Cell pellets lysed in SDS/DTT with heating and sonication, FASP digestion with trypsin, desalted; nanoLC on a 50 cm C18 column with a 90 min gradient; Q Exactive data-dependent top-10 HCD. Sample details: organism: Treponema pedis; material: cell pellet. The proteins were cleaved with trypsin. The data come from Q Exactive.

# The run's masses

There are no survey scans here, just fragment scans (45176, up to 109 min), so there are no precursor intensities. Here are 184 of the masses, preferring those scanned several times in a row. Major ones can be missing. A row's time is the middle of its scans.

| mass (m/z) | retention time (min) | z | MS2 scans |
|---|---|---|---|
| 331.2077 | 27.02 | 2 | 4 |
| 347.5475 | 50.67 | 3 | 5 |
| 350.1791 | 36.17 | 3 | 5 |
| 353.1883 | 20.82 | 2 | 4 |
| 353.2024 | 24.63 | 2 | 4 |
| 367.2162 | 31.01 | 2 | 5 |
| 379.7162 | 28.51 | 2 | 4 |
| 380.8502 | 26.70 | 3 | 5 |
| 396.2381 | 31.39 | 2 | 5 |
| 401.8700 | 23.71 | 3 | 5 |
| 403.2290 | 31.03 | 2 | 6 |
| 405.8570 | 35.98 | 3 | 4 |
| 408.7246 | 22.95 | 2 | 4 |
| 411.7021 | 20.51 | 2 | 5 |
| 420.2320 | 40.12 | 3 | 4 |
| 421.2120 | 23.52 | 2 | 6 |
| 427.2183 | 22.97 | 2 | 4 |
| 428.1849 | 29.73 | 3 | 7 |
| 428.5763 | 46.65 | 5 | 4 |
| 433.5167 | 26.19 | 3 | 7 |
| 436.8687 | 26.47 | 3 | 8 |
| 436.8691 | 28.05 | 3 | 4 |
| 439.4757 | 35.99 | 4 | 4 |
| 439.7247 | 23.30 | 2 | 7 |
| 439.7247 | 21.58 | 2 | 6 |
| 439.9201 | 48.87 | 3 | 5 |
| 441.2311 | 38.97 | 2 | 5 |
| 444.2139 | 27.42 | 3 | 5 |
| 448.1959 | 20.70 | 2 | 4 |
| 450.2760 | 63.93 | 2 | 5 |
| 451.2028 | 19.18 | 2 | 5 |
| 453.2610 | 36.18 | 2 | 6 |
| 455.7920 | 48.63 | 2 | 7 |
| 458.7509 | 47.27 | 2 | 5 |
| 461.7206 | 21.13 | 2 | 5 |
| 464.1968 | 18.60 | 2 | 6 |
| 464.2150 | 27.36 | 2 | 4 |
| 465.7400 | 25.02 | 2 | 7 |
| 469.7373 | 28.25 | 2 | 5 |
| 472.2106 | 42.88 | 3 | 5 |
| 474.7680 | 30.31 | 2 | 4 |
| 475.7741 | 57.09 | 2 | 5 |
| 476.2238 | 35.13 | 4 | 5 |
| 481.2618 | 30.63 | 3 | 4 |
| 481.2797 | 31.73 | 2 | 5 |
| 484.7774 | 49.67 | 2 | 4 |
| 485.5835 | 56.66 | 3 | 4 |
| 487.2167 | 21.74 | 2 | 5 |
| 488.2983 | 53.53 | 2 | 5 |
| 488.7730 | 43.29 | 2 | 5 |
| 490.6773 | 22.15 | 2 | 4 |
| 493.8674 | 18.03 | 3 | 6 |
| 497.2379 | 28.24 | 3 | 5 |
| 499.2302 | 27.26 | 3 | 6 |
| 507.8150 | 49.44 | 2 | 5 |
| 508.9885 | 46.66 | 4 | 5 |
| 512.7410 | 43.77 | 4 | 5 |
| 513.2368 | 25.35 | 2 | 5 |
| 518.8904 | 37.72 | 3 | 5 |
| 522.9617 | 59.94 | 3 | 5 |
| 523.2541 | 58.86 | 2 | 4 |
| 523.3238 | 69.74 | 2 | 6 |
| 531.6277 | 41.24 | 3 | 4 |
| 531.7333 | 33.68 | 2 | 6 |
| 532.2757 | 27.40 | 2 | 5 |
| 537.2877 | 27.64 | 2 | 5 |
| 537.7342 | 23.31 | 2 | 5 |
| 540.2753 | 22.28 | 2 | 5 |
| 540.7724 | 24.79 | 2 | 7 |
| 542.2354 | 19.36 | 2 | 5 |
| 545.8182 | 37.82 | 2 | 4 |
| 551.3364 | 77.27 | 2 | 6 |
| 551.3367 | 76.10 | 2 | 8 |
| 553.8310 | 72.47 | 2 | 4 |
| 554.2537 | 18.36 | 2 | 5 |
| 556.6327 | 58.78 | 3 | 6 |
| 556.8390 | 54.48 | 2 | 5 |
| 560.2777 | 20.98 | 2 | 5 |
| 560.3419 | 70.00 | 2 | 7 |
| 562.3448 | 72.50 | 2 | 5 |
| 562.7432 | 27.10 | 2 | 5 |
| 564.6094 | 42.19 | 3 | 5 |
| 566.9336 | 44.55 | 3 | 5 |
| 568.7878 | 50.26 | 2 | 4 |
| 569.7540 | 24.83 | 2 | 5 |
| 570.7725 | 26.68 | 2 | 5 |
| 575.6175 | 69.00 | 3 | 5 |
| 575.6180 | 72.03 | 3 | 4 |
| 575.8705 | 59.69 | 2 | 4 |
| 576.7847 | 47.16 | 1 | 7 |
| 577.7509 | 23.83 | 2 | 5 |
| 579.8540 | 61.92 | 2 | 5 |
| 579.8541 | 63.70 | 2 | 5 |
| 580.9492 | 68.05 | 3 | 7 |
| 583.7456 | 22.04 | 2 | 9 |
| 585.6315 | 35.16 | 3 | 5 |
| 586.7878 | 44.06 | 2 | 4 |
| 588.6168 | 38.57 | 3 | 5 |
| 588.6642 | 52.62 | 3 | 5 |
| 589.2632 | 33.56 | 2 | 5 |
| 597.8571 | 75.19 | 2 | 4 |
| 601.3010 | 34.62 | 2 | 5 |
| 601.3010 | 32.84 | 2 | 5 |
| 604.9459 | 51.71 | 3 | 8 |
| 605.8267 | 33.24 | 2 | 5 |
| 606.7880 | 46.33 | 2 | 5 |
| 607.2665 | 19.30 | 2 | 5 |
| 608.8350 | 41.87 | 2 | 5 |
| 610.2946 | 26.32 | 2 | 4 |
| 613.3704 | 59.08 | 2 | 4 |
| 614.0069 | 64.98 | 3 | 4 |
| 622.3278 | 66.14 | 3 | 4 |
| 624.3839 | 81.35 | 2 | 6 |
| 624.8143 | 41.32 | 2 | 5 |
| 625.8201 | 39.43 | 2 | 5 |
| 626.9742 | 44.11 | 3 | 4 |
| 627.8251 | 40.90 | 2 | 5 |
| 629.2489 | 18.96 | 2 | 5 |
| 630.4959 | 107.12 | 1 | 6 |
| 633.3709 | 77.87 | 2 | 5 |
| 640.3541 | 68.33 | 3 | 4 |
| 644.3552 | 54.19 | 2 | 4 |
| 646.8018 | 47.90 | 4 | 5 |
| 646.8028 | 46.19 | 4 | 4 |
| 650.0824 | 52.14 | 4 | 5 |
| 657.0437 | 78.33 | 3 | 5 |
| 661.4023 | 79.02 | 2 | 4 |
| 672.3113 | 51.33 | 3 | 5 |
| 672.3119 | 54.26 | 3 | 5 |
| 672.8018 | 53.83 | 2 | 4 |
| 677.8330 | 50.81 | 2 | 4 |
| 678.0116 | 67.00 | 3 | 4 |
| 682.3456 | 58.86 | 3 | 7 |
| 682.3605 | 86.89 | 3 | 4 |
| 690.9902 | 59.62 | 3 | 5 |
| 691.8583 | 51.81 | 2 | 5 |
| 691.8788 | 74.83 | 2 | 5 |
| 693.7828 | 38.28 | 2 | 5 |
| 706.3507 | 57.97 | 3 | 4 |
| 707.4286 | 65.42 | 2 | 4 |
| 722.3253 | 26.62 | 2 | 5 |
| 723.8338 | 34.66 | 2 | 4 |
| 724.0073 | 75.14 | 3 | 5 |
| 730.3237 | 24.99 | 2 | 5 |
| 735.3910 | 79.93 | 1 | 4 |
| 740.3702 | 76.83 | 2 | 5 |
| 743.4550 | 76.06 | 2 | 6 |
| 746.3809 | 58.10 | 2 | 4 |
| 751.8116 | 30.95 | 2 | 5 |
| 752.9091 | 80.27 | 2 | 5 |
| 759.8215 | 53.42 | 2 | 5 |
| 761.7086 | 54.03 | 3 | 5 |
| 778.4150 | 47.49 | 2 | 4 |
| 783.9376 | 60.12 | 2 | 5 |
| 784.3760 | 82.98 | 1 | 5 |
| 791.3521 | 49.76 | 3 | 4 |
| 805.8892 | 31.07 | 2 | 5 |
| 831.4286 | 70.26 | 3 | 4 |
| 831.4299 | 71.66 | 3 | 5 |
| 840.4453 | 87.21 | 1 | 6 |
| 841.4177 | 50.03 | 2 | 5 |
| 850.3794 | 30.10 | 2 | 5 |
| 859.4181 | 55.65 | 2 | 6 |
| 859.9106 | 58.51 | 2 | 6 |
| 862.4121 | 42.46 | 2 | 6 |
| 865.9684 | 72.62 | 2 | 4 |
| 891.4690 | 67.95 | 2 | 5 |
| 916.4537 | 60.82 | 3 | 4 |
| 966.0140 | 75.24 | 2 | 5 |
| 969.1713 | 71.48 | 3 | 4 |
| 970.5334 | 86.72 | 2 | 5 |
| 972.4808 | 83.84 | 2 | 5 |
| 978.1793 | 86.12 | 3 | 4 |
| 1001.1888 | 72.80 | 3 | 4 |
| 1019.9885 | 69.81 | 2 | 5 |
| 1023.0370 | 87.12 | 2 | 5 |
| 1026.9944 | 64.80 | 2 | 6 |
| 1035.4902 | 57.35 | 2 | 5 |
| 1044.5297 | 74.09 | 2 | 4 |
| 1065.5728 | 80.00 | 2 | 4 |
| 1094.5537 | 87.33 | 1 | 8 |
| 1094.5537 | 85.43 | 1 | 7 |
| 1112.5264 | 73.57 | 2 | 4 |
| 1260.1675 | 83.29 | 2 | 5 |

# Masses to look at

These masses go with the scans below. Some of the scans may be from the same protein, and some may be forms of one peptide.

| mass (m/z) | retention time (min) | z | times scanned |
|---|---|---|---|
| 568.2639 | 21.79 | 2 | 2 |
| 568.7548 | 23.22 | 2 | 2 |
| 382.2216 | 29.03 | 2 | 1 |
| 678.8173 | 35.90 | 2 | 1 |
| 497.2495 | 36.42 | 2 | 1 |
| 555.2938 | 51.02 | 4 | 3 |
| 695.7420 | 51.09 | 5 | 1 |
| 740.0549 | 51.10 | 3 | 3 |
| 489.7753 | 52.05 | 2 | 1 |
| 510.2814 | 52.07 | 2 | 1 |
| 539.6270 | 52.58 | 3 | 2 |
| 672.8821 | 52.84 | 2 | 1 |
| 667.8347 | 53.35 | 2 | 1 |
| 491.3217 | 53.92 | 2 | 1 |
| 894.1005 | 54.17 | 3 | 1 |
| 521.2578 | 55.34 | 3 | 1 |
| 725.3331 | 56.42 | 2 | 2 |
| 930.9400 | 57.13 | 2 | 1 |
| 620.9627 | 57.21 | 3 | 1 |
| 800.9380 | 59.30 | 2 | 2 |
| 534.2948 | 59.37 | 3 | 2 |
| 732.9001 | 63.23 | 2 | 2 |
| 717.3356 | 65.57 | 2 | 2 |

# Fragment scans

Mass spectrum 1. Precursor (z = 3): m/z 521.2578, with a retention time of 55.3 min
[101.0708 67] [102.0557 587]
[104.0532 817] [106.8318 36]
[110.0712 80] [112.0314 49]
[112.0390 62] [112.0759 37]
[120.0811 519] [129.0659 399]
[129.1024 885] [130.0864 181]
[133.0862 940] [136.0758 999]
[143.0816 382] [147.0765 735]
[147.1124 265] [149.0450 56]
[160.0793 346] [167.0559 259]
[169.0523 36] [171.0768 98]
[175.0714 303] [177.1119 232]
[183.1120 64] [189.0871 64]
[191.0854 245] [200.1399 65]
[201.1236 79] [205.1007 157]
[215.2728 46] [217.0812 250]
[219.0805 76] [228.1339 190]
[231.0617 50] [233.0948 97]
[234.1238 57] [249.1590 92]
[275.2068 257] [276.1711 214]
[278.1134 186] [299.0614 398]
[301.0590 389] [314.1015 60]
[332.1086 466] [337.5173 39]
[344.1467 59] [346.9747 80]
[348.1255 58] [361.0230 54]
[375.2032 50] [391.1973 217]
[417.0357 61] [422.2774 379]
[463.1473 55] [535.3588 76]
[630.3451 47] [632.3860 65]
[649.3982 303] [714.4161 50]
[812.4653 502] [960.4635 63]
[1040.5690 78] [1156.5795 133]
Identified fragments: 104.0532 (imm(M)); 120.0811 (imm(F)); 129.1024 (y1-18); 130.0864 (y1-17); 136.0758 (imm(Y)); 147.0765 (a2); 147.1124 (y1); 175.0714 (b2); 275.2068 (y2); 278.1134 (a3); 332.1086 (TDD internal); 344.1467 (DDL internal); 375.2032 (NLF internal); 391.1973 (LYN internal); 422.2774 (y3); 463.1473 (MTDD internal); 535.3588 (y4); 649.3982 (y5); 812.4653 (y6); 1040.5690 (y8)
Best hit: SSMTDDLYNLFKK
Match probability: 0.99
Other possibilities: none found
From: (Fe-S)-binding protein (TPE_1246, S6A3P0, Treponema pedis)

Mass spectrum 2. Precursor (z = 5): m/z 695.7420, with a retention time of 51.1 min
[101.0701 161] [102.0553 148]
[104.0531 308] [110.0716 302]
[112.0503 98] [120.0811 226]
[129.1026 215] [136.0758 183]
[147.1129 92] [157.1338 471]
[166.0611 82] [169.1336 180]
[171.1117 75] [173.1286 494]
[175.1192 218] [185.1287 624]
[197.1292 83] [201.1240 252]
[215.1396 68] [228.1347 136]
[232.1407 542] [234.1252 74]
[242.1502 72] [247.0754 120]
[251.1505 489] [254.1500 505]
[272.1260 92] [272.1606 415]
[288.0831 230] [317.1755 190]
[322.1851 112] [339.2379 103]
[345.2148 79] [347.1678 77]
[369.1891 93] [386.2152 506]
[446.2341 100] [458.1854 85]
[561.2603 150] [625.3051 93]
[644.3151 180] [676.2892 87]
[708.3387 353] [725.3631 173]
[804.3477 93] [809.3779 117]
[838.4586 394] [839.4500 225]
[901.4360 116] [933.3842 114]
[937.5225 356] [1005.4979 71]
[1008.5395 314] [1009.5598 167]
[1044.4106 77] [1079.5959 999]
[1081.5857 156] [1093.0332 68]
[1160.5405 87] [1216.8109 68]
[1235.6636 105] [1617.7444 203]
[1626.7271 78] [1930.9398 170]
Identified fragments: 101.0701 (imm(Q)); 102.0553 (imm(E)); 110.0716 (imm(H)); 175.1192 (y1); 232.1407 (y2); 242.1502 (GIA internal); 251.1505 (b2); 254.1500 (LGT-18 internal); 272.1260 (y5-18^2); 272.1606 (LGT internal); 322.1851 (b3); 347.1678 (y3); 446.2341 (y4); 458.1854 (y8-18^2); 561.2603 (y5); 644.3151 (b19^3); 676.2892 (y6); 804.3477 (y7); 809.3779 (b16^2); 901.4360 (b18^2); 933.3842 (y8); 1044.4106 (y9-17); 1093.0332 (b22-17^2); 1160.5405 (y10); 1617.7444 (b16); 1930.9398 (b19)
Best hit: LHAETDKGGVSEAQHGIAELGTIVQEQDDVDGR
Match probability: 0.90
Other possibilities: none found
From: (Fe-S)-binding protein (TPE_1246, S6A3P0, Treponema pedis)

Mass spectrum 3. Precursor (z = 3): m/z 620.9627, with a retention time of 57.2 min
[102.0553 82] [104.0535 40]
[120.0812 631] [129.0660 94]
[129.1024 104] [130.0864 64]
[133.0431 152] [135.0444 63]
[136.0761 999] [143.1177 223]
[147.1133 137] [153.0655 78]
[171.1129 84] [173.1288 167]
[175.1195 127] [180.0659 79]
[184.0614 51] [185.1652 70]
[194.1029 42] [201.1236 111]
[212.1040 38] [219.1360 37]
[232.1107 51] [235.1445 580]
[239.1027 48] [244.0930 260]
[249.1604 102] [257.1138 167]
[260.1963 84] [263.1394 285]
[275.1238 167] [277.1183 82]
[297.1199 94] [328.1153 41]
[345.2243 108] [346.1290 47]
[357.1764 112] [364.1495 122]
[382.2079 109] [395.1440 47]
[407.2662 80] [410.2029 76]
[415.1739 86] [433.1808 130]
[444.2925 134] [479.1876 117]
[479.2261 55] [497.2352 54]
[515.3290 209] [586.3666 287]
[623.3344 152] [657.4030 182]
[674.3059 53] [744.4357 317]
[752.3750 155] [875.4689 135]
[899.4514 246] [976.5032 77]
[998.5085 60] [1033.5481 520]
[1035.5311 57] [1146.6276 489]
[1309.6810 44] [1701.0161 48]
Identified fragments: 102.0553 (a1); 120.0812 (imm(F)); 129.1024 (y1-18); 130.0864 (y1-17); 133.0431 (imm(C(cam))); 147.1133 (y1); 260.1963 (y2); 297.1199 (b3-18); 407.2662 (y3); 410.2029 (b4-18); 497.2352 (b5-18); 623.3344 (y5); 752.3750 (y6); 899.4514 (y7); 998.5085 (y8)
Best hit: EQGISSTC(+57.02)VFESEFLK
Match probability: 0.90
Other possibilities: none found
From: (Fe-S)-binding protein (TPE_1246, S6A3P0, Treponema pedis)

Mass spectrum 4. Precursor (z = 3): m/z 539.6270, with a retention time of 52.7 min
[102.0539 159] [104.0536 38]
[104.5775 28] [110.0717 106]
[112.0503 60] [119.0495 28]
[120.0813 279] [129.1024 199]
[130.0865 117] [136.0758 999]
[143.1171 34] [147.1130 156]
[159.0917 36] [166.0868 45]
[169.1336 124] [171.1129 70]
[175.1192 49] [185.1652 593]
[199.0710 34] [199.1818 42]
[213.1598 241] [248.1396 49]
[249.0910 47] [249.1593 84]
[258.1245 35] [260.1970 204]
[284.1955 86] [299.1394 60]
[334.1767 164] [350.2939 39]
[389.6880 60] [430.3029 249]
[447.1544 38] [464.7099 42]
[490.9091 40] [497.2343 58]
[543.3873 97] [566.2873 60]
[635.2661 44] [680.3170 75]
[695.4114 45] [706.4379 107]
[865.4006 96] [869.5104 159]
Identified fragments: 102.0539 (imm(E)); 104.0536 (imm(M)); 129.1024 (y1-18); 130.0865 (y1-17); 136.0758 (imm(Y)); 143.1171 (VA-28 internal); 147.1130 (y1); 171.1129 (VA internal); 185.1652 (a2); 213.1598 (b2); 249.0910 (TM(+15.99) internal); 260.1970 (y2); 284.1955 (b3); 334.1767 (YIG internal); 430.3029 (y4); 543.3873 (y5); 869.5104 (y7)
Best hit: IVATM(+15.99)SEYYIGIIK
Match probability: 0.99
Other possibilities: none found
From: (Fe-S)-binding protein (TPE_1246, S6A3P0, Treponema pedis)

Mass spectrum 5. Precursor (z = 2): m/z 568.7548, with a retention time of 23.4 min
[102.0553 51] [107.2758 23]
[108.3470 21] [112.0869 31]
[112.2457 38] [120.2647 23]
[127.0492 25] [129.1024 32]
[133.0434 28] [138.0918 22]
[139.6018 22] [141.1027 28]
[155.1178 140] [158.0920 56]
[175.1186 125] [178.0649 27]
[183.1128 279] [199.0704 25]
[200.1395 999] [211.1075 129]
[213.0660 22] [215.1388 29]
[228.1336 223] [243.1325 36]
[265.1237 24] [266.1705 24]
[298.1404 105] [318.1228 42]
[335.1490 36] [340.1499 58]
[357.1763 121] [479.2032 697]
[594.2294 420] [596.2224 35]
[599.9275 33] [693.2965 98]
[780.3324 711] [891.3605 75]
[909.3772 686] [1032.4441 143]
Identified fragments: 102.0553 (imm(E)); 112.0869 (imm(R-17)); 133.0434 (imm(C(cam))); 158.0920 (y1-17); 175.1186 (y1); 200.1395 (a2); 211.1075 (b2-17); 215.1388 (LE-28 internal); 228.1336 (b2); 243.1325 (LE internal); 318.1228 (y2-17); 335.1490 (y2); 340.1499 (b3-17); 357.1763 (b3); 479.2032 (y4); 594.2294 (y5); 693.2965 (y6); 780.3324 (y7); 891.3605 (y8-18); 909.3772 (y8)
Best hit: NLESVN(+0.98)GSC(+57.02)R
Match probability: 0.99
Other possibilities: none found
From: (Fe-S)-binding protein (TPE_1246, S6A3P0, Treponema pedis)

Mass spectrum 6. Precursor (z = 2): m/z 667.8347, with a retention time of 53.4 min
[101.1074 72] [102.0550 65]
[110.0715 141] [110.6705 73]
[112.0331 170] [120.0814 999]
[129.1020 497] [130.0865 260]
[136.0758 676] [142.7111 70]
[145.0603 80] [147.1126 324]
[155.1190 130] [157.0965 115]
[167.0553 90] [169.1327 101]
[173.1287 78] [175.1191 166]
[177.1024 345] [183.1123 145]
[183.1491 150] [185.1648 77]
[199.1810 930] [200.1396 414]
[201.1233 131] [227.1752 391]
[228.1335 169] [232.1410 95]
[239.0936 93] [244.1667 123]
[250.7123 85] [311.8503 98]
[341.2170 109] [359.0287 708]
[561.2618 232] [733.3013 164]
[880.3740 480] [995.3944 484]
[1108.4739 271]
Identified fragments: 102.0550 (imm(E)); 120.0814 (imm(F)); 175.1191 (y1); 199.1810 (a2); 227.1752 (b2); 232.1410 (y2); 561.2618 (y5); 733.3013 (y7); 880.3740 (y8); 995.3944 (y9); 1108.4739 (y10)
Best hit: ILLDFGDAEEGR
Match probability: 0.99
Other possibilities: none found
From: GTPase Obg (obgE, S6A7Z1, Treponema pedis)

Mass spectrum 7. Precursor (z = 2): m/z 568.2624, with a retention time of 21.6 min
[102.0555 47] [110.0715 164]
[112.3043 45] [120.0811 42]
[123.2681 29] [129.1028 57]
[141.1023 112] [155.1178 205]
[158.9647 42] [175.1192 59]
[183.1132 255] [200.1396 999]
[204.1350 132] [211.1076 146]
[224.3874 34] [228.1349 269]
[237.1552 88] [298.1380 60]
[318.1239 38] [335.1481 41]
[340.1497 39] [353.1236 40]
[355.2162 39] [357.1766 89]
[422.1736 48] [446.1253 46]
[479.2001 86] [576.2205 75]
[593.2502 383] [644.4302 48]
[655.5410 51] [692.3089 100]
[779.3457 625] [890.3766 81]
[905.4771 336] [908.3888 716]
Against scan 5, this peptide measures about 0.98 Da lighter. Recurring here: that scan's b2, b3, y1, y2 and y4. Shifted by that mass: scan 5's y5 to 593.2502, y6 to 692.3089, y7 to 779.3457, y8 to 908.3888.
Identified fragments: 102.0555 (imm(E)); 175.1192 (y1); 200.1396 (a2); 211.1076 (b2-17); 228.1349 (b2); 318.1239 (y2-17); 335.1481 (y2); 340.1497 (b3-17); 357.1766 (b3); 422.1736 (y3); 479.2001 (y4); 576.2205 (y5-17); 593.2502 (y5); 692.3089 (y6); 779.3457 (y7); 890.3766 (y8-18); 908.3888 (y8)
Best hit: NLESVNGSC(+57.02)R
Match probability: 0.99
Other possibilities: none found
From: (Fe-S)-binding protein (TPE_1246, S6A3P0, Treponema pedis)

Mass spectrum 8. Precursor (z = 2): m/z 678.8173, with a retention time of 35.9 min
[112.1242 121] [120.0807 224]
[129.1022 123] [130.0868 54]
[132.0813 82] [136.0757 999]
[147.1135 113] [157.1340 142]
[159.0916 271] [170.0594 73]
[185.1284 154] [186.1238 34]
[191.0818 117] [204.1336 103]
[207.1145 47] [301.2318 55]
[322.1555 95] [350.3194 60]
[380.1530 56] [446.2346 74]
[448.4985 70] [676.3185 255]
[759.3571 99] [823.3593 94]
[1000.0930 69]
Identified fragments: -
Best hit: no confident match

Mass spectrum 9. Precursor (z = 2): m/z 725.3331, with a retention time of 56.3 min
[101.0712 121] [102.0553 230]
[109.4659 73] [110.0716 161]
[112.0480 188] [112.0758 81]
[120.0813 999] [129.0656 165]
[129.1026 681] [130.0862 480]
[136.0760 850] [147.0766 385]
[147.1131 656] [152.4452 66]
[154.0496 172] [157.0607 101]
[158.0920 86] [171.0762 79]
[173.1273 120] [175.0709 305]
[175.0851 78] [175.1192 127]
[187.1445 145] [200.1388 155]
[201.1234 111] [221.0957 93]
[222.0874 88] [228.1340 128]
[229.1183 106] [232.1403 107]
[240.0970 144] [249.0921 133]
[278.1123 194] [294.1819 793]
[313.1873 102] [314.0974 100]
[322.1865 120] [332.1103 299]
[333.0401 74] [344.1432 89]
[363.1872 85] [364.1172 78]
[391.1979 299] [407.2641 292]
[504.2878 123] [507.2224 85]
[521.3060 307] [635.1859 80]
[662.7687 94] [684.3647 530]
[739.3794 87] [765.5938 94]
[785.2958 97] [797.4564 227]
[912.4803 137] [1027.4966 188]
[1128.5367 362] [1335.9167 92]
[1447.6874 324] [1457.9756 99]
Identified fragments: 120.0813 (imm(F)); 129.1026 (y1-18); 130.0862 (y1-17); 136.0760 (imm(Y)); 147.0766 (a2); 147.1131 (y1); 157.0607 (b2-18); 175.0709 (b2); 200.1388 (NL-28 internal); 201.1234 (DL-28 internal); 221.0957 (M(+15.99)T-28 internal); 228.1340 (NL internal); 229.1183 (DL internal); 249.0921 (M(+15.99)T internal); 278.1123 (YN internal); 294.1819 (y2); 314.0974 (TDD-18 internal); 332.1103 (TDD internal); 344.1432 (DDL internal); 364.1172 (M(+15.99)TD internal); 391.1979 (LYN internal); 407.2641 (y3); 504.2878 (y4-17); 521.3060 (y4); 635.1859 (b6-18); 684.3647 (y5); 797.4564 (y6); 912.4803 (y7); 1027.4966 (y8); 1128.5367 (y9)
Best hit: SSM(+15.99)TDDLYNLFK
Match probability: 0.99
Other possibilities: none found
From: (Fe-S)-binding protein (TPE_1246, S6A3P0, Treponema pedis)

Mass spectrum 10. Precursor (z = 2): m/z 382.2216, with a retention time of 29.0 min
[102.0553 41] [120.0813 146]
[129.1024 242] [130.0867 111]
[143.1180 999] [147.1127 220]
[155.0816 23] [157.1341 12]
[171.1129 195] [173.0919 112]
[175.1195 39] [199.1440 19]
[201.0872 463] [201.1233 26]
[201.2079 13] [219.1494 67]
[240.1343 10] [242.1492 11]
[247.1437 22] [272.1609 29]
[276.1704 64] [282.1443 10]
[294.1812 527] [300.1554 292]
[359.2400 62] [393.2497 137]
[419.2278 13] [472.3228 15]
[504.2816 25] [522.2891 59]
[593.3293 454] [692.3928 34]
Identified fragments: 102.0553 (imm(E)); 120.0813 (imm(F)); 129.1024 (y1-18); 130.0867 (y1-17); 143.1180 (a2); 147.1127 (y1); 171.1129 (b2); 173.0919 (AE-28 internal); 201.0872 (AE internal); 219.1494 (VF-28 internal); 242.1492 (b3); 247.1437 (VF internal); 276.1704 (y2-18); 282.1443 (VAE-18 internal); 294.1812 (y2); 300.1554 (VAE internal); 393.2497 (y3); 504.2816 (y4-18); 522.2891 (y4); 593.3293 (y5); 692.3928 (y6)
Best hit: AVAEVFK
Match probability: 0.99
Other possibilities: none found
From: (Fe-S)-binding protein (TPE_1246, S6A3P0, Treponema pedis)

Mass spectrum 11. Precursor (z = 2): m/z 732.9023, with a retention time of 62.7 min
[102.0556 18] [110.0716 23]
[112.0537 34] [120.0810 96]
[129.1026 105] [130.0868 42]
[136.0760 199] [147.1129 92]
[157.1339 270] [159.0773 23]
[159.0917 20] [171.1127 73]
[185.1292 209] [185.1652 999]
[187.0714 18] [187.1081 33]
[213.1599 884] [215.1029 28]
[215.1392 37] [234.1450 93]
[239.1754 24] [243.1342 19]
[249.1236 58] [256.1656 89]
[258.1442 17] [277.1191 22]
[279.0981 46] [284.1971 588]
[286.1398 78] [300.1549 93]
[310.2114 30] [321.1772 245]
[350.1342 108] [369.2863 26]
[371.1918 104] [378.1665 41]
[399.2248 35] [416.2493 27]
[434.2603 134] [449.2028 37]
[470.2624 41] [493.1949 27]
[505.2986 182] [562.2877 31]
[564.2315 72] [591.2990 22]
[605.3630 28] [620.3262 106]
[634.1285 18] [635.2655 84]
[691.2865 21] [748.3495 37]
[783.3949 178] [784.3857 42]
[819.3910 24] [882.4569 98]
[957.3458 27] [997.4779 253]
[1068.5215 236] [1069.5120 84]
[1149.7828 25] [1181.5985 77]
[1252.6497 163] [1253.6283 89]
Identified fragments: 129.1026 (y1-18); 130.0868 (y1-17); 136.0760 (imm(Y)); 147.1129 (y1); 157.1339 (AL-28 internal); 159.0773 (AD-28 internal); 171.1127 (VA internal); 185.1292 (AL internal); 185.1652 (a2); 187.0714 (AD internal); 187.1081 (DV-28 internal); 213.1599 (b2); 215.1029 (DV internal); 234.1450 (y2); 256.1656 (ALA internal); 279.0981 (YD internal); 284.1971 (b3); 286.1398 (ADV internal); 300.1549 (LAD internal); 321.1772 (y3); 350.1342 (YDA internal); 371.1918 (ALAD internal); 378.1665 (DVY internal); 399.2248 (LADV internal); 416.2493 (y4-18); 434.2603 (y4); 449.2028 (ADVY internal); 493.1949 (DVYD internal); 505.2986 (y5); 620.3262 (y6); 783.3949 (y7); 882.4569 (y8); 997.4779 (y9); 1068.5215 (y10); 1181.5985 (y11); 1252.6497 (y12)
Best hit: IVALADVYDALSSK
Match probability: 0.99
Other possibilities: none found
From: GAF domain/HD (TPE_2383, S5ZQC7, Treponema pedis)

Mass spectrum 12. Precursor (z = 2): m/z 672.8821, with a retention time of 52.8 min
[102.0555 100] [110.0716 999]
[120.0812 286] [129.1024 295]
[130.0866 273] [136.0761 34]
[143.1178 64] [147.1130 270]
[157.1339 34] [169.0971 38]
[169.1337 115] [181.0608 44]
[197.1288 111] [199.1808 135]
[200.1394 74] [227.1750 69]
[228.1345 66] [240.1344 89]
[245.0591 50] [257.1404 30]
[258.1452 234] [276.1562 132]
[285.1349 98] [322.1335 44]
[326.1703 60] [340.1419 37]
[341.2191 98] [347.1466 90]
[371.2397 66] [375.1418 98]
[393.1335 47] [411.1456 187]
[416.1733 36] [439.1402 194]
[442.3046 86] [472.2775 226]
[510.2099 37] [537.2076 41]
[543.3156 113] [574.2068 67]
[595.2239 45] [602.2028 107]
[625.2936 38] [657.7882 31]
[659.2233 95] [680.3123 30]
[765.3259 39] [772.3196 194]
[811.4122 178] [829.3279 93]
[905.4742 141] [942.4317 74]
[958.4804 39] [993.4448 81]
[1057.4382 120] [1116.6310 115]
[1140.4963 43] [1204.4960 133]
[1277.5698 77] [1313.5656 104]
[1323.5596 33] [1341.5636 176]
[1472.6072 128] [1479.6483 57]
Identified fragments: 129.1024 (y1-18); 130.0866 (y1-17); 136.0761 (imm(Y)); 147.1130 (y1); 199.1808 (a2); 227.1750 (b2); 341.2191 (b3); 905.4742 (y8)
Best hit: LINVPDVYNIGK
Match probability: 0.90
Other possibilities: none found
From: GAF domain/HD (TPE_2383, S5ZQC7, Treponema pedis)

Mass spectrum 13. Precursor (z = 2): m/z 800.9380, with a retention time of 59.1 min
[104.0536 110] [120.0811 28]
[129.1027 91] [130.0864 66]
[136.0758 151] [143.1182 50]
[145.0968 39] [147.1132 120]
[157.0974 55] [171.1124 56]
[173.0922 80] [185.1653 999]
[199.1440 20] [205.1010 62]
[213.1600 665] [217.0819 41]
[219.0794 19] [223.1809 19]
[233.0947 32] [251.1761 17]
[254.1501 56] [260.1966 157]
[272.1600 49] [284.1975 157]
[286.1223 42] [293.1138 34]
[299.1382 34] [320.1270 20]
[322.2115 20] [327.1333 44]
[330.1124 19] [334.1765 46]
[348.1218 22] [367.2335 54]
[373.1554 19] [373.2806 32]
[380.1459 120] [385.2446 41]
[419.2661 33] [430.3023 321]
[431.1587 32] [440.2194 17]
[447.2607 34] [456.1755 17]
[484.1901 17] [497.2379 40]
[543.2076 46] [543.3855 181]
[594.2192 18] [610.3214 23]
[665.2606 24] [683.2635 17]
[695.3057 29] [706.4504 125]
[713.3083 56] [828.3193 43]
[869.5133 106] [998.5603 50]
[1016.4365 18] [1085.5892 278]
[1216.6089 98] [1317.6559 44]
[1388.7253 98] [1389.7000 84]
Relative to scan 4, the neutral mass is about 16.00 Da lighter. Shared peaks include that scan's b2, b3, y1, y2, y4, y5 and y7.
Identified fragments: 104.0536 (imm(M)); 129.1027 (y1-18); 130.0864 (y1-17); 136.0758 (imm(Y)); 143.1182 (VA-28 internal); 145.0968 (AT-28 internal); 147.1132 (y1); 171.1124 (VA internal); 173.0922 (AT internal); 185.1653 (a2); 205.1010 (TM-28 internal); 213.1600 (b2); 217.0819 (SE internal); 219.0794 (MS internal); 233.0947 (TM internal); 254.1501 (VAT-18 internal); 260.1966 (y2); 272.1600 (VAT internal); 284.1975 (b3); 293.1138 (EY internal); 299.1382 (YY-28 internal); 320.1270 (TMS internal); 327.1333 (YY internal); 330.1124 (MSE-18 internal); 334.1765 (YIG internal); 348.1218 (MSE internal); 367.2335 (b4-18); 373.2806 (y3); 380.1459 (SEY internal); 385.2446 (b4); 430.3023 (y4); 440.2194 (YYI internal); 447.2607 (YIGI internal); 456.1755 (EYY internal); 497.2379 (YYIG internal); 543.2076 (SEYY internal); 543.3855 (y5); 706.4504 (y6); 869.5133 (y7); 998.5603 (y8); 1085.5892 (y9); 1388.7253 (y12)
Best hit: IVATMSEYYIGIIK
Match probability: 0.99
Other possibilities: none found
From: (Fe-S)-binding protein (TPE_1246, S6A3P0, Treponema pedis)

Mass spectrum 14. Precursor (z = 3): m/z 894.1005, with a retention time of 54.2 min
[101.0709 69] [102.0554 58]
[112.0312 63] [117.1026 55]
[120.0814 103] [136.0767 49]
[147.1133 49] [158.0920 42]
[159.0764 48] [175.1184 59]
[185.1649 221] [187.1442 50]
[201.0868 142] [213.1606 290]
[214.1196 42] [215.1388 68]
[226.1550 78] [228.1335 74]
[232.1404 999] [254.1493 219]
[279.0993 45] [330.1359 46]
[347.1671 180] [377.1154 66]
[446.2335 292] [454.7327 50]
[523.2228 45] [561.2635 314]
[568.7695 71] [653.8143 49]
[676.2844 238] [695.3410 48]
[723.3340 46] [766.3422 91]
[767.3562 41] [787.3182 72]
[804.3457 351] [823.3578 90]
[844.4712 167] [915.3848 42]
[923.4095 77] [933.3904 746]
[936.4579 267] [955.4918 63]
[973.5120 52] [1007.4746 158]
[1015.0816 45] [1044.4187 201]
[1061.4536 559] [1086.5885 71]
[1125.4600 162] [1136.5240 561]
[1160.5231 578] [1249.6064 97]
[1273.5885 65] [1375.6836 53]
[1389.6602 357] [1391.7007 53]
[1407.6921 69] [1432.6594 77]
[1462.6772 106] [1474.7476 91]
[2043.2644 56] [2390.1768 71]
Against scan 2, this peptide measures about 794.39 Da lighter. Shared peaks include scan 2's y2, y3, y4, y5, y6, y7, y8 and y10. Moved by the same mass: that scan's b16 to 823.3578 (b9 here), b19 to 1136.5240 (b12 here).
Identified fragments: 101.0709 (imm(Q)); 102.0554 (imm(E)); 158.0920 (y1-17); 159.0764 (GT internal); 175.1184 (y1); 185.1649 (IV-28 internal); 187.1442 (TI-28 internal); 201.0868 (EA internal); 213.1606 (IV internal); 214.1196 (b3); 215.1388 (TI internal); 228.1335 (VQ internal); 232.1404 (y2); 330.1359 (y3-17); 347.1671 (y3); 446.2335 (y4); 561.2635 (y5); 568.7695 (b12^2); 653.8143 (b14^2); 676.2844 (y6); 695.3410 (b15-18^2); 766.3422 (b8); 787.3182 (y7-17); 804.3457 (y7); 823.3578 (b9); 915.3848 (y8-18); 933.3904 (y8); 936.4579 (b10); 1007.4746 (b11); 1044.4187 (y9-17); 1061.4536 (y9); 1136.5240 (b12); 1160.5231 (y10); 1249.6064 (b13); 1273.5885 (y11); 1389.6602 (b15-18); 1407.6921 (b15)
Best hit: GGVSEAQHGIAELGTIVQEQDDVDGR
Match probability: 0.99
Other possibilities: none found
From: (Fe-S)-binding protein (TPE_1246, S6A3P0, Treponema pedis)

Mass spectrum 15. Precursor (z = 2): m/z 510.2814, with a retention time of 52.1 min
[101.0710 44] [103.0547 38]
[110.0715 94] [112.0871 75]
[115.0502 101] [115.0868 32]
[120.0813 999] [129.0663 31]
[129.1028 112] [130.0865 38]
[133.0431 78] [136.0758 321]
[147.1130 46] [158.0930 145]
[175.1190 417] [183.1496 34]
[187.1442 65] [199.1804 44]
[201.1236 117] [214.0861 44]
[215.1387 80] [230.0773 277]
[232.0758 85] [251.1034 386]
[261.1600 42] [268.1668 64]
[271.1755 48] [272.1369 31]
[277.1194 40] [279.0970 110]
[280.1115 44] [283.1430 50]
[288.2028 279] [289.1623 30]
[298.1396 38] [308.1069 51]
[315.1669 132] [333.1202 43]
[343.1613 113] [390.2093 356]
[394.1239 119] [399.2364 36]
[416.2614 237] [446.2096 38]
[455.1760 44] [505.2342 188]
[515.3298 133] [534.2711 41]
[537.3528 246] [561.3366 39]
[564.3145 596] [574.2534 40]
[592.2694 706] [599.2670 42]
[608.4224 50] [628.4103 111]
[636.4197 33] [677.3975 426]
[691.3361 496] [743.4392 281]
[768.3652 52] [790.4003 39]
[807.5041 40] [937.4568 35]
Identified fragments: 112.0871 (imm(R-17)); 115.0502 (b2); 120.0813 (imm(F)); 158.0930 (y1-17); 175.1190 (y1); 230.0773 (b3); 271.1755 (y2-17); 288.2028 (y2); 315.1669 (a4); 343.1613 (b4); 399.2364 (y3-18); 564.3145 (y4); 677.3975 (y5)
Best hit: GGDLIFEIR
Match probability: 0.99
Other possibilities: none found
From: GTPase Obg (obgE, S6A7Z1, Treponema pedis)
Probable second peptide in the scan: ITAC(+57.02)FFVVSDTNR (3+, m/z 510.59): 215.1387 (b2); 289.1623 (y2); 390.2093 (y3); 446.2096 (b4); 505.2342 (y4); 592.2694 (y5); 691.3361 (y6); 790.4003 (y7)

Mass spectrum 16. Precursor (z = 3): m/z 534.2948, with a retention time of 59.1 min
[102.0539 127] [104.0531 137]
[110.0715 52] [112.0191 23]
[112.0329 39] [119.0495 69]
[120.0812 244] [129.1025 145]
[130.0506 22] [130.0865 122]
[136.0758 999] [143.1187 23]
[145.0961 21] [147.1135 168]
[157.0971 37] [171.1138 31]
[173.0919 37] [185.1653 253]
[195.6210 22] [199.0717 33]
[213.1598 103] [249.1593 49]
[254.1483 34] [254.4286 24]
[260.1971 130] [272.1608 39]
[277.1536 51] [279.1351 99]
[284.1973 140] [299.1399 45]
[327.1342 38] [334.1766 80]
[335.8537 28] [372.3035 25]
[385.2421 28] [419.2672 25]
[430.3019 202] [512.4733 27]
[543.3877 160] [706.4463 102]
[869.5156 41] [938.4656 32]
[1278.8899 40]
The same neutral mass as scan 13, in a different charge state and at about the same time. Shared peaks include scan 13's b3, b4, y1, y2, y4, y5, y6 and y7.
Identified fragments: 102.0539 (imm(E)); 104.0531 (imm(M)); 129.1025 (y1-18); 130.0865 (y1-17); 136.0758 (imm(Y)); 143.1187 (VA-28 internal); 145.0961 (AT-28 internal); 147.1135 (y1); 171.1138 (VA internal); 173.0919 (AT internal); 185.1653 (a2); 213.1598 (b2); 249.1593 (YI-28 internal); 254.1483 (VAT-18 internal); 260.1971 (y2); 272.1608 (VAT internal); 277.1536 (YI internal); 284.1973 (b3); 299.1399 (YY-28 internal); 327.1342 (YY internal); 334.1766 (YIG internal); 385.2421 (b4); 430.3019 (y4); 543.3877 (y5); 706.4463 (y6); 869.5156 (y7)
Best hit: IVATMSEYYIGIIK
Match probability: 0.99
Other possibilities: none found
From: (Fe-S)-binding protein (TPE_1246, S6A3P0, Treponema pedis)

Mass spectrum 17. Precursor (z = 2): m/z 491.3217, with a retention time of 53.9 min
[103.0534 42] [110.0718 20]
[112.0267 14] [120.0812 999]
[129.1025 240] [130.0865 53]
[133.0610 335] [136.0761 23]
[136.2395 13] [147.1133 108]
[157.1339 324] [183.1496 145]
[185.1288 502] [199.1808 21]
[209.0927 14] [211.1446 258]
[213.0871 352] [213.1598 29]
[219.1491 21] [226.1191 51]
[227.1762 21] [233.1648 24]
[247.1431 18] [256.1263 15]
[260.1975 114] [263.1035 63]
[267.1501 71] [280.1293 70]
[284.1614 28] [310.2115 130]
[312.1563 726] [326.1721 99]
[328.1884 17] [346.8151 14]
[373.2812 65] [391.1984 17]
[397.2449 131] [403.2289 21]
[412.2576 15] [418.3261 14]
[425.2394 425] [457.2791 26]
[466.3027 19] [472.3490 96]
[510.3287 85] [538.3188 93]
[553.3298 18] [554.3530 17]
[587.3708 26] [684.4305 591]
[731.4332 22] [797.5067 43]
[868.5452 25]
Identified fragments: 129.1025 (y1-18); 130.0865 (y1-17); 147.1133 (y1); 157.1339 (a2); 185.1288 (b2); 260.1975 (y2); 312.1563 (PDV internal); 326.1721 (IPD internal); 328.1884 (DVI internal); 373.2812 (y3); 425.2394 (IPDV internal); 472.3490 (y4); 587.3708 (y5); 684.4305 (y6); 797.5067 (y7); 868.5452 (y8)
Best hit: IAIPDVILK
Match probability: 0.99
Other possibilities: none found
From: GAF domain/HD (TPE_2383, S5ZQC7, Treponema pedis)

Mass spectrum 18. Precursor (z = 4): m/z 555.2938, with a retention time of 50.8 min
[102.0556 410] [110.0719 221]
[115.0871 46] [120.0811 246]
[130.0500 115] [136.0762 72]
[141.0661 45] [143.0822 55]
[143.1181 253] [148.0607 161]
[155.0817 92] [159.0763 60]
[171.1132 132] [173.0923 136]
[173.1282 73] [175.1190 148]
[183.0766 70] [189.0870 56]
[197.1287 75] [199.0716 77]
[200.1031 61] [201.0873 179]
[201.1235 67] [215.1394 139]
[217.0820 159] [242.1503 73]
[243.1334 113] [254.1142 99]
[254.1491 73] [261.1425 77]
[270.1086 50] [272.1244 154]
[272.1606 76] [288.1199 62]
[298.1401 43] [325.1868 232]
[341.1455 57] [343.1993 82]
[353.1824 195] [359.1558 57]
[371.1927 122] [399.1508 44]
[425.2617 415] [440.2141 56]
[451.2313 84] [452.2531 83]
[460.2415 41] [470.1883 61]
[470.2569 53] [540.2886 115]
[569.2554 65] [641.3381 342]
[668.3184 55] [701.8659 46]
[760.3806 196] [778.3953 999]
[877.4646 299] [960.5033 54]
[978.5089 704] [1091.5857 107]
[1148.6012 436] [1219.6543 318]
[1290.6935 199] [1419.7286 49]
Identified fragments: 102.0556 (a1); 110.0719 (imm(H)); 115.0871 (AA-28 internal); 143.0822 (AA internal); 143.1181 (AV-28 internal); 171.1132 (AV internal); 173.0923 (a2); 173.1282 (TV-28 internal); 175.1190 (y1); 183.0766 (b2-18); 189.0870 (SE-28 internal); 197.1287 (IT-18 internal); 199.0716 (SE-18 internal); 200.1031 (AAG internal); 201.0873 (b2); 201.1235 (TV internal); 215.1394 (IT internal); 217.0820 (SE internal); 242.1503 (AAV internal); 243.1334 (EL internal); 254.1142 (b3-18); 254.1491 (GIT-18 internal); 272.1244 (b3); 272.1606 (GIT internal); 343.1993 (a4); 353.1824 (b4-18); 371.1927 (b4); 425.2617 (y3); 452.2531 (b5-18); 470.2569 (b5); 540.2886 (y4); 641.3381 (y5); 668.3184 (b7-18); 760.3806 (y6-18); 778.3953 (y6); 877.4646 (y7); 960.5033 (y8-18); 978.5089 (y8); 1091.5857 (y9); 1219.6543 (y11); 1290.6935 (y12); 1419.7286 (y13)
Best hit: EAAVVSELEAAGITVHTDHIR
Match probability: 0.99
Other possibilities: none found
From: (Fe-S)-binding protein (TPE_1246, S6A3P0, Treponema pedis)

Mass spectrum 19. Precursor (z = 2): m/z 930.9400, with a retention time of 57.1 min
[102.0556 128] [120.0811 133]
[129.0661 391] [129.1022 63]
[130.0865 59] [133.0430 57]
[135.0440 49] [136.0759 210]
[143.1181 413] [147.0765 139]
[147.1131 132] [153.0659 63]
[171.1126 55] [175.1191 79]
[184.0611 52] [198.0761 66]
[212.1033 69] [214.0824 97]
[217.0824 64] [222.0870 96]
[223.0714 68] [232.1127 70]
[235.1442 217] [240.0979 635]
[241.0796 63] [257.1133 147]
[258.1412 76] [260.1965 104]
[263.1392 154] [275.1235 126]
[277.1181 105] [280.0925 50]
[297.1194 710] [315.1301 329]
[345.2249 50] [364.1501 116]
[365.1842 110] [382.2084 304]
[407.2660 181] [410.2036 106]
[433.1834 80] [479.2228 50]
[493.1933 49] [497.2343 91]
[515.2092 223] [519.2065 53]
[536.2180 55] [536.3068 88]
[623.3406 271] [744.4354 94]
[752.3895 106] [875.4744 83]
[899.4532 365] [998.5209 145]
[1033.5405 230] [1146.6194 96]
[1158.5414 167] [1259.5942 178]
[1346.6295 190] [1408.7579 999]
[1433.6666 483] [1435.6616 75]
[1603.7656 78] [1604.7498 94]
Same neutral mass as scan 3, in a different charge state and at about the same time. The peaks in common include that scan's y1, y2, y3, y5, y6, y7 and y8.
Identified fragments: 102.0556 (a1); 120.0811 (imm(F)); 129.1022 (y1-18); 130.0865 (y1-17); 133.0430 (imm(C(cam))); 143.1181 (GI-28 internal); 147.1131 (y1); 171.1126 (GI internal); 217.0824 (ES internal); 240.0979 (b2-18); 241.0796 (b2-17); 260.1965 (y2); 277.1181 (FE internal); 297.1194 (b3-18); 315.1301 (b3); 364.1501 (FES internal); 407.2660 (y3); 410.2036 (b4-18); 493.1933 (FESE internal); 497.2343 (b5-18); 536.2180 (C(+57.02)VFE internal); 536.3068 (y4); 623.3406 (y5); 752.3895 (y6); 899.4532 (y7); 998.5209 (y8); 1158.5414 (y9); 1259.5942 (y10); 1346.6295 (y11); 1433.6666 (y12); 1603.7656 (y14)
Best hit: EQGISSTC(+57.02)VFESEFLK
Match probability: 0.99
Other possibilities: none found
From: (Fe-S)-binding protein (TPE_1246, S6A3P0, Treponema pedis)

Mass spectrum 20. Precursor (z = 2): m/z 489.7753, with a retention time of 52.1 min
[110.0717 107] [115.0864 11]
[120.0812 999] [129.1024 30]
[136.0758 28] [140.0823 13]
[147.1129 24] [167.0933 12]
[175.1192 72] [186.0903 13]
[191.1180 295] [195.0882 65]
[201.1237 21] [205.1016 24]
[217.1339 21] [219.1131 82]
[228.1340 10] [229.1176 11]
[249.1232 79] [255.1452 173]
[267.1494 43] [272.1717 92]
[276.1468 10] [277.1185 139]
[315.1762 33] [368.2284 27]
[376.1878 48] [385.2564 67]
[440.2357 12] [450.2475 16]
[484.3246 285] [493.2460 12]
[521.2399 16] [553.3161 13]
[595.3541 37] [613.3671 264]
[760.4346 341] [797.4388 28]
Identified fragments: 120.0812 (imm(F)); 175.1192 (y1); 191.1180 (a2); 201.1237 (EV-28 internal); 219.1131 (b2); 229.1176 (EV internal); 249.1232 (FE-28 internal); 255.1452 (y2-17); 272.1717 (y2); 277.1185 (FE internal); 368.2284 (y3-17); 376.1878 (FEV internal); 385.2564 (y3); 484.3246 (y4); 595.3541 (y5-18); 613.3671 (y5); 760.4346 (y6)
Best hit: AFFEVLPR
Match probability: 0.99
Other possibilities: none found
From: GAF domain/HD (TPE_2383, S5ZQC7, Treponema pedis)

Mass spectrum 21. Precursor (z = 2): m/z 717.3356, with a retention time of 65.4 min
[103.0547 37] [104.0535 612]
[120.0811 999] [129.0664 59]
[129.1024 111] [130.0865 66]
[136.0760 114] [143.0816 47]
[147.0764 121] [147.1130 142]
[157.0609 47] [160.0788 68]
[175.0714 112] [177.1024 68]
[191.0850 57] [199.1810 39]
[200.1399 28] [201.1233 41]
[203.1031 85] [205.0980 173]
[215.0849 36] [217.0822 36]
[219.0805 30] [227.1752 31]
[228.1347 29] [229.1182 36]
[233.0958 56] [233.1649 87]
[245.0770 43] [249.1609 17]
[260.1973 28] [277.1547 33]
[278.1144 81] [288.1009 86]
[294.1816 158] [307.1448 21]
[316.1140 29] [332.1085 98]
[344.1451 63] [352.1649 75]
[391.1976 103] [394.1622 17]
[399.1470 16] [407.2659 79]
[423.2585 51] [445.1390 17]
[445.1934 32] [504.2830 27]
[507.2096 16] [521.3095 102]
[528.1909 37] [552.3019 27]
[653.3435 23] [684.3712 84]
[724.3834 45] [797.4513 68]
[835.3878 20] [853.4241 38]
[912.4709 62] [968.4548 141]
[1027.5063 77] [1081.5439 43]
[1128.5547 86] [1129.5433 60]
Relative to scan 9, the neutral mass is about 15.99 Da lighter. Shared peaks include scan 9's y1, y2, y3, y4, y5, y6, y8 and y9.
Identified fragments: 104.0535 (imm(M)); 120.0811 (imm(F)); 129.1024 (y1-18); 130.0865 (y1-17); 136.0760 (imm(Y)); 147.0764 (a2); 147.1130 (y1); 157.0609 (b2-18); 175.0714 (b2); 191.0850 (SM-28 internal); 200.1399 (NL-28 internal); 201.1233 (DL-28 internal); 215.0849 (MT-18 internal); 217.0822 (TD internal); 219.0805 (SM internal); 228.1347 (NL internal); 229.1182 (DL internal); 233.0958 (MT internal); 277.1547 (y2-17); 278.1144 (a3); 288.1009 (b3-18); 294.1816 (y2); 332.1085 (TDD internal); 344.1451 (DDL internal); 391.1976 (LYN internal); 407.2659 (y3); 445.1934 (TDDL internal); 504.2830 (y4-17); 507.2096 (DDLY internal); 521.3095 (y4); 684.3712 (y5); 797.4513 (y6); 1027.5063 (y8); 1128.5547 (y9)
Best hit: SSMTDDLYNLFK
Match probability: 0.99
Other possibilities: none found
From: (Fe-S)-binding protein (TPE_1246, S6A3P0, Treponema pedis)

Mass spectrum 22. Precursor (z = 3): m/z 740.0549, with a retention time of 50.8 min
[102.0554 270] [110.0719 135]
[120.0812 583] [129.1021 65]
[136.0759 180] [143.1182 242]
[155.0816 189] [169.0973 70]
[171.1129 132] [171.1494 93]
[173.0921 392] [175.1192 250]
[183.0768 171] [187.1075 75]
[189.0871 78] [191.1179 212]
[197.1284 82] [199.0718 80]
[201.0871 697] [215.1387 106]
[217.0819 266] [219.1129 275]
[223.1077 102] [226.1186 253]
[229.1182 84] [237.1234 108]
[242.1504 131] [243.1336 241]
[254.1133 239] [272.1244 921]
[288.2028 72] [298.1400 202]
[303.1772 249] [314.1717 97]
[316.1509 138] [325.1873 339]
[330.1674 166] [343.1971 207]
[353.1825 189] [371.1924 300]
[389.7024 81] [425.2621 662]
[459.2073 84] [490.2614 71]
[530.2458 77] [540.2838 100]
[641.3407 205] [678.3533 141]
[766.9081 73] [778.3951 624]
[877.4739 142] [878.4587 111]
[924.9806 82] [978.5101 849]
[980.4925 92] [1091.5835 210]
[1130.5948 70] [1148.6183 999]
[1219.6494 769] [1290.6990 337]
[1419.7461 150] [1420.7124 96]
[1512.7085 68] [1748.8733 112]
The same neutral mass as scan 18, in a different charge state and at about the same time. The peaks in common include that scan's y5, y6, y7, y8, y9, y11, y12 and y13.
Identified fragments: 102.0554 (a1); 110.0719 (imm(H)); 143.1182 (AV-28 internal); 169.0973 (VS-18 internal); 171.1129 (AV internal); 173.0921 (a2); 175.1192 (y1); 183.0768 (b2-18); 187.1075 (VS internal); 189.0871 (SE-28 internal); 197.1284 (IT-18 internal); 199.0718 (SE-18 internal); 201.0871 (b2); 215.1387 (IT internal); 217.0819 (SE internal); 242.1504 (AAV internal); 243.1336 (EL internal); 254.1133 (b3-18); 272.1244 (b3); 288.2028 (y2); 298.1400 (VSE-18 internal); 314.1717 (LEA internal); 316.1509 (VSE internal); 330.1674 (SEL internal); 343.1971 (a4); 353.1825 (b4-18); 371.1924 (b4); 389.7024 (y6^2); 425.2621 (y3); 459.2073 (SELE internal); 540.2838 (y4); 641.3407 (y5); 766.9081 (y14^2); 778.3951 (y6); 877.4739 (y7); 978.5101 (y8); 1091.5835 (y9); 1130.5948 (y10-18); 1148.6183 (y10); 1219.6494 (y11); 1290.6990 (y12); 1419.7461 (y13); 1748.8733 (y16)
Best hit: EAAVVSELEAAGITVHTDHIR
Match probability: 0.99
Other possibilities: none found
From: (Fe-S)-binding protein (TPE_1246, S6A3P0, Treponema pedis)

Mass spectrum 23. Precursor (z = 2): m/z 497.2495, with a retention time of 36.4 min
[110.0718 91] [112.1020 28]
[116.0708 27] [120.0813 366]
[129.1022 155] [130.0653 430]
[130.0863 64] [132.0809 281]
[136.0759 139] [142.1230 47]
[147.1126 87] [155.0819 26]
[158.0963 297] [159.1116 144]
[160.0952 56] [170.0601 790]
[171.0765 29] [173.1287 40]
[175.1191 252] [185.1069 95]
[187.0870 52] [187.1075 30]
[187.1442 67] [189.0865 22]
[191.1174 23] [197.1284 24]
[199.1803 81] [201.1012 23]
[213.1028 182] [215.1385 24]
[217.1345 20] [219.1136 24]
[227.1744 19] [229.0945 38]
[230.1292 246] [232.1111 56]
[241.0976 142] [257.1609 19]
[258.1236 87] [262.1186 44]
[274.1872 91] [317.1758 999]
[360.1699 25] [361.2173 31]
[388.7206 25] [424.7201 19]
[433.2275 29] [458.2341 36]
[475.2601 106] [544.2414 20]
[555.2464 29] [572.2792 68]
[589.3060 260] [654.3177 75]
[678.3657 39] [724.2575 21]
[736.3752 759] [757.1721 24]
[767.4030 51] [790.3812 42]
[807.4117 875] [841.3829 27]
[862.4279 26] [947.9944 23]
Identified fragments: 120.0813 (imm(F)); 175.1191 (y1); 230.1292 (a2); 257.1609 (y2-17); 258.1236 (b2); 274.1872 (y2); 361.2173 (y3); 458.2341 (y4-17); 475.2601 (y4); 572.2792 (y5-17); 589.3060 (y5); 736.3752 (y6); 790.3812 (y7-17); 807.4117 (y7)
Best hit: WAFNNSVR
Match probability: 0.99
Other possibilities: none found
From: GAF domain/HD (TPE_2383, S5ZQC7, Treponema pedis)

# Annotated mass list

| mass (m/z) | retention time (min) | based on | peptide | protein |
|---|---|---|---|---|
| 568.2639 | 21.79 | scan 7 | NLESVNGSC(+57.02)R | (Fe-S)-binding protein (S6A3P0) |
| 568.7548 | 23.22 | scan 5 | NLESVN(+0.98)GSC(+57.02)R | (Fe-S)-binding protein (S6A3P0) |
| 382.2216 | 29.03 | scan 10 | AVAEVFK | (Fe-S)-binding protein (S6A3P0) |
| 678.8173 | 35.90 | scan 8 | unlabelled | - |
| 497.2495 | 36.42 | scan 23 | WAFNNSVR | GAF domain/HD (S5ZQC7) |
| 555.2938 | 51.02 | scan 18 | EAAVVSELEAAGITVHTDHIR | (Fe-S)-binding protein (S6A3P0) |
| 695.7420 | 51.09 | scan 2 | LHAETDKGGVSEAQHGIAELGTIVQEQDDVDGR | (Fe-S)-binding protein (S6A3P0) |
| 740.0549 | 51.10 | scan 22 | EAAVVSELEAAGITVHTDHIR | (Fe-S)-binding protein (S6A3P0) |
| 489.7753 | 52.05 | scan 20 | AFFEVLPR | GAF domain/HD (S5ZQC7) |
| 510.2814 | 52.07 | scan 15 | GGDLIFEIR | obgE |
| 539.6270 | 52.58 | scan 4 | IVATM(+15.99)SEYYIGIIK | (Fe-S)-binding protein (S6A3P0) |
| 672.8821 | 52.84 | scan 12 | LINVPDVYNIGK | GAF domain/HD (S5ZQC7) |
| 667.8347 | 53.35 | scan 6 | ILLDFGDAEEGR | obgE |
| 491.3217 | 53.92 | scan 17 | IAIPDVILK | GAF domain/HD (S5ZQC7) |
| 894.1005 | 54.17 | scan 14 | GGVSEAQHGIAELGTIVQEQDDVDGR | (Fe-S)-binding protein (S6A3P0) |
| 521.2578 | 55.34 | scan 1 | SSMTDDLYNLFKK | (Fe-S)-binding protein (S6A3P0) |
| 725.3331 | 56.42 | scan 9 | SSM(+15.99)TDDLYNLFK | (Fe-S)-binding protein (S6A3P0) |
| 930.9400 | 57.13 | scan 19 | EQGISSTC(+57.02)VFESEFLK | (Fe-S)-binding protein (S6A3P0) |
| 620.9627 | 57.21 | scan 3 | EQGISSTC(+57.02)VFESEFLK | (Fe-S)-binding protein (S6A3P0) |
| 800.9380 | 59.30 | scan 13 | IVATMSEYYIGIIK | (Fe-S)-binding protein (S6A3P0) |
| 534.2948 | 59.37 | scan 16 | IVATMSEYYIGIIK | (Fe-S)-binding protein (S6A3P0) |
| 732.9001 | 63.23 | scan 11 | IVALADVYDALSSK | GAF domain/HD (S5ZQC7) |
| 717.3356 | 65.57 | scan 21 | SSMTDDLYNLFK | (Fe-S)-binding protein (S6A3P0) |

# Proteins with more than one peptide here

- Scans 1, 2, 3, 4, 5, 7, 9, 10, 13, 14, 16, 18, 19, 21 and 22: 9 peptides of (Fe-S)-binding protein (TPE_1246, S6A3P0, Treponema pedis). These scans cover residues 19-41 and 51-141 of its 200 residues.
- Scans 6 and 15: 2 peptides of GTPase Obg (obgE, S6A7Z1, Treponema pedis). These scans cover residues 75-83 and 137-148 of its 418 residues.
- Scans 11, 12, 17, 20 and 23: 5 peptides of GAF domain/HD (TPE_2383, S5ZQC7, Treponema pedis). These scans cover residues 106-117, 231-238, 261-269, 355-368 and 399-406 of its 416 residues.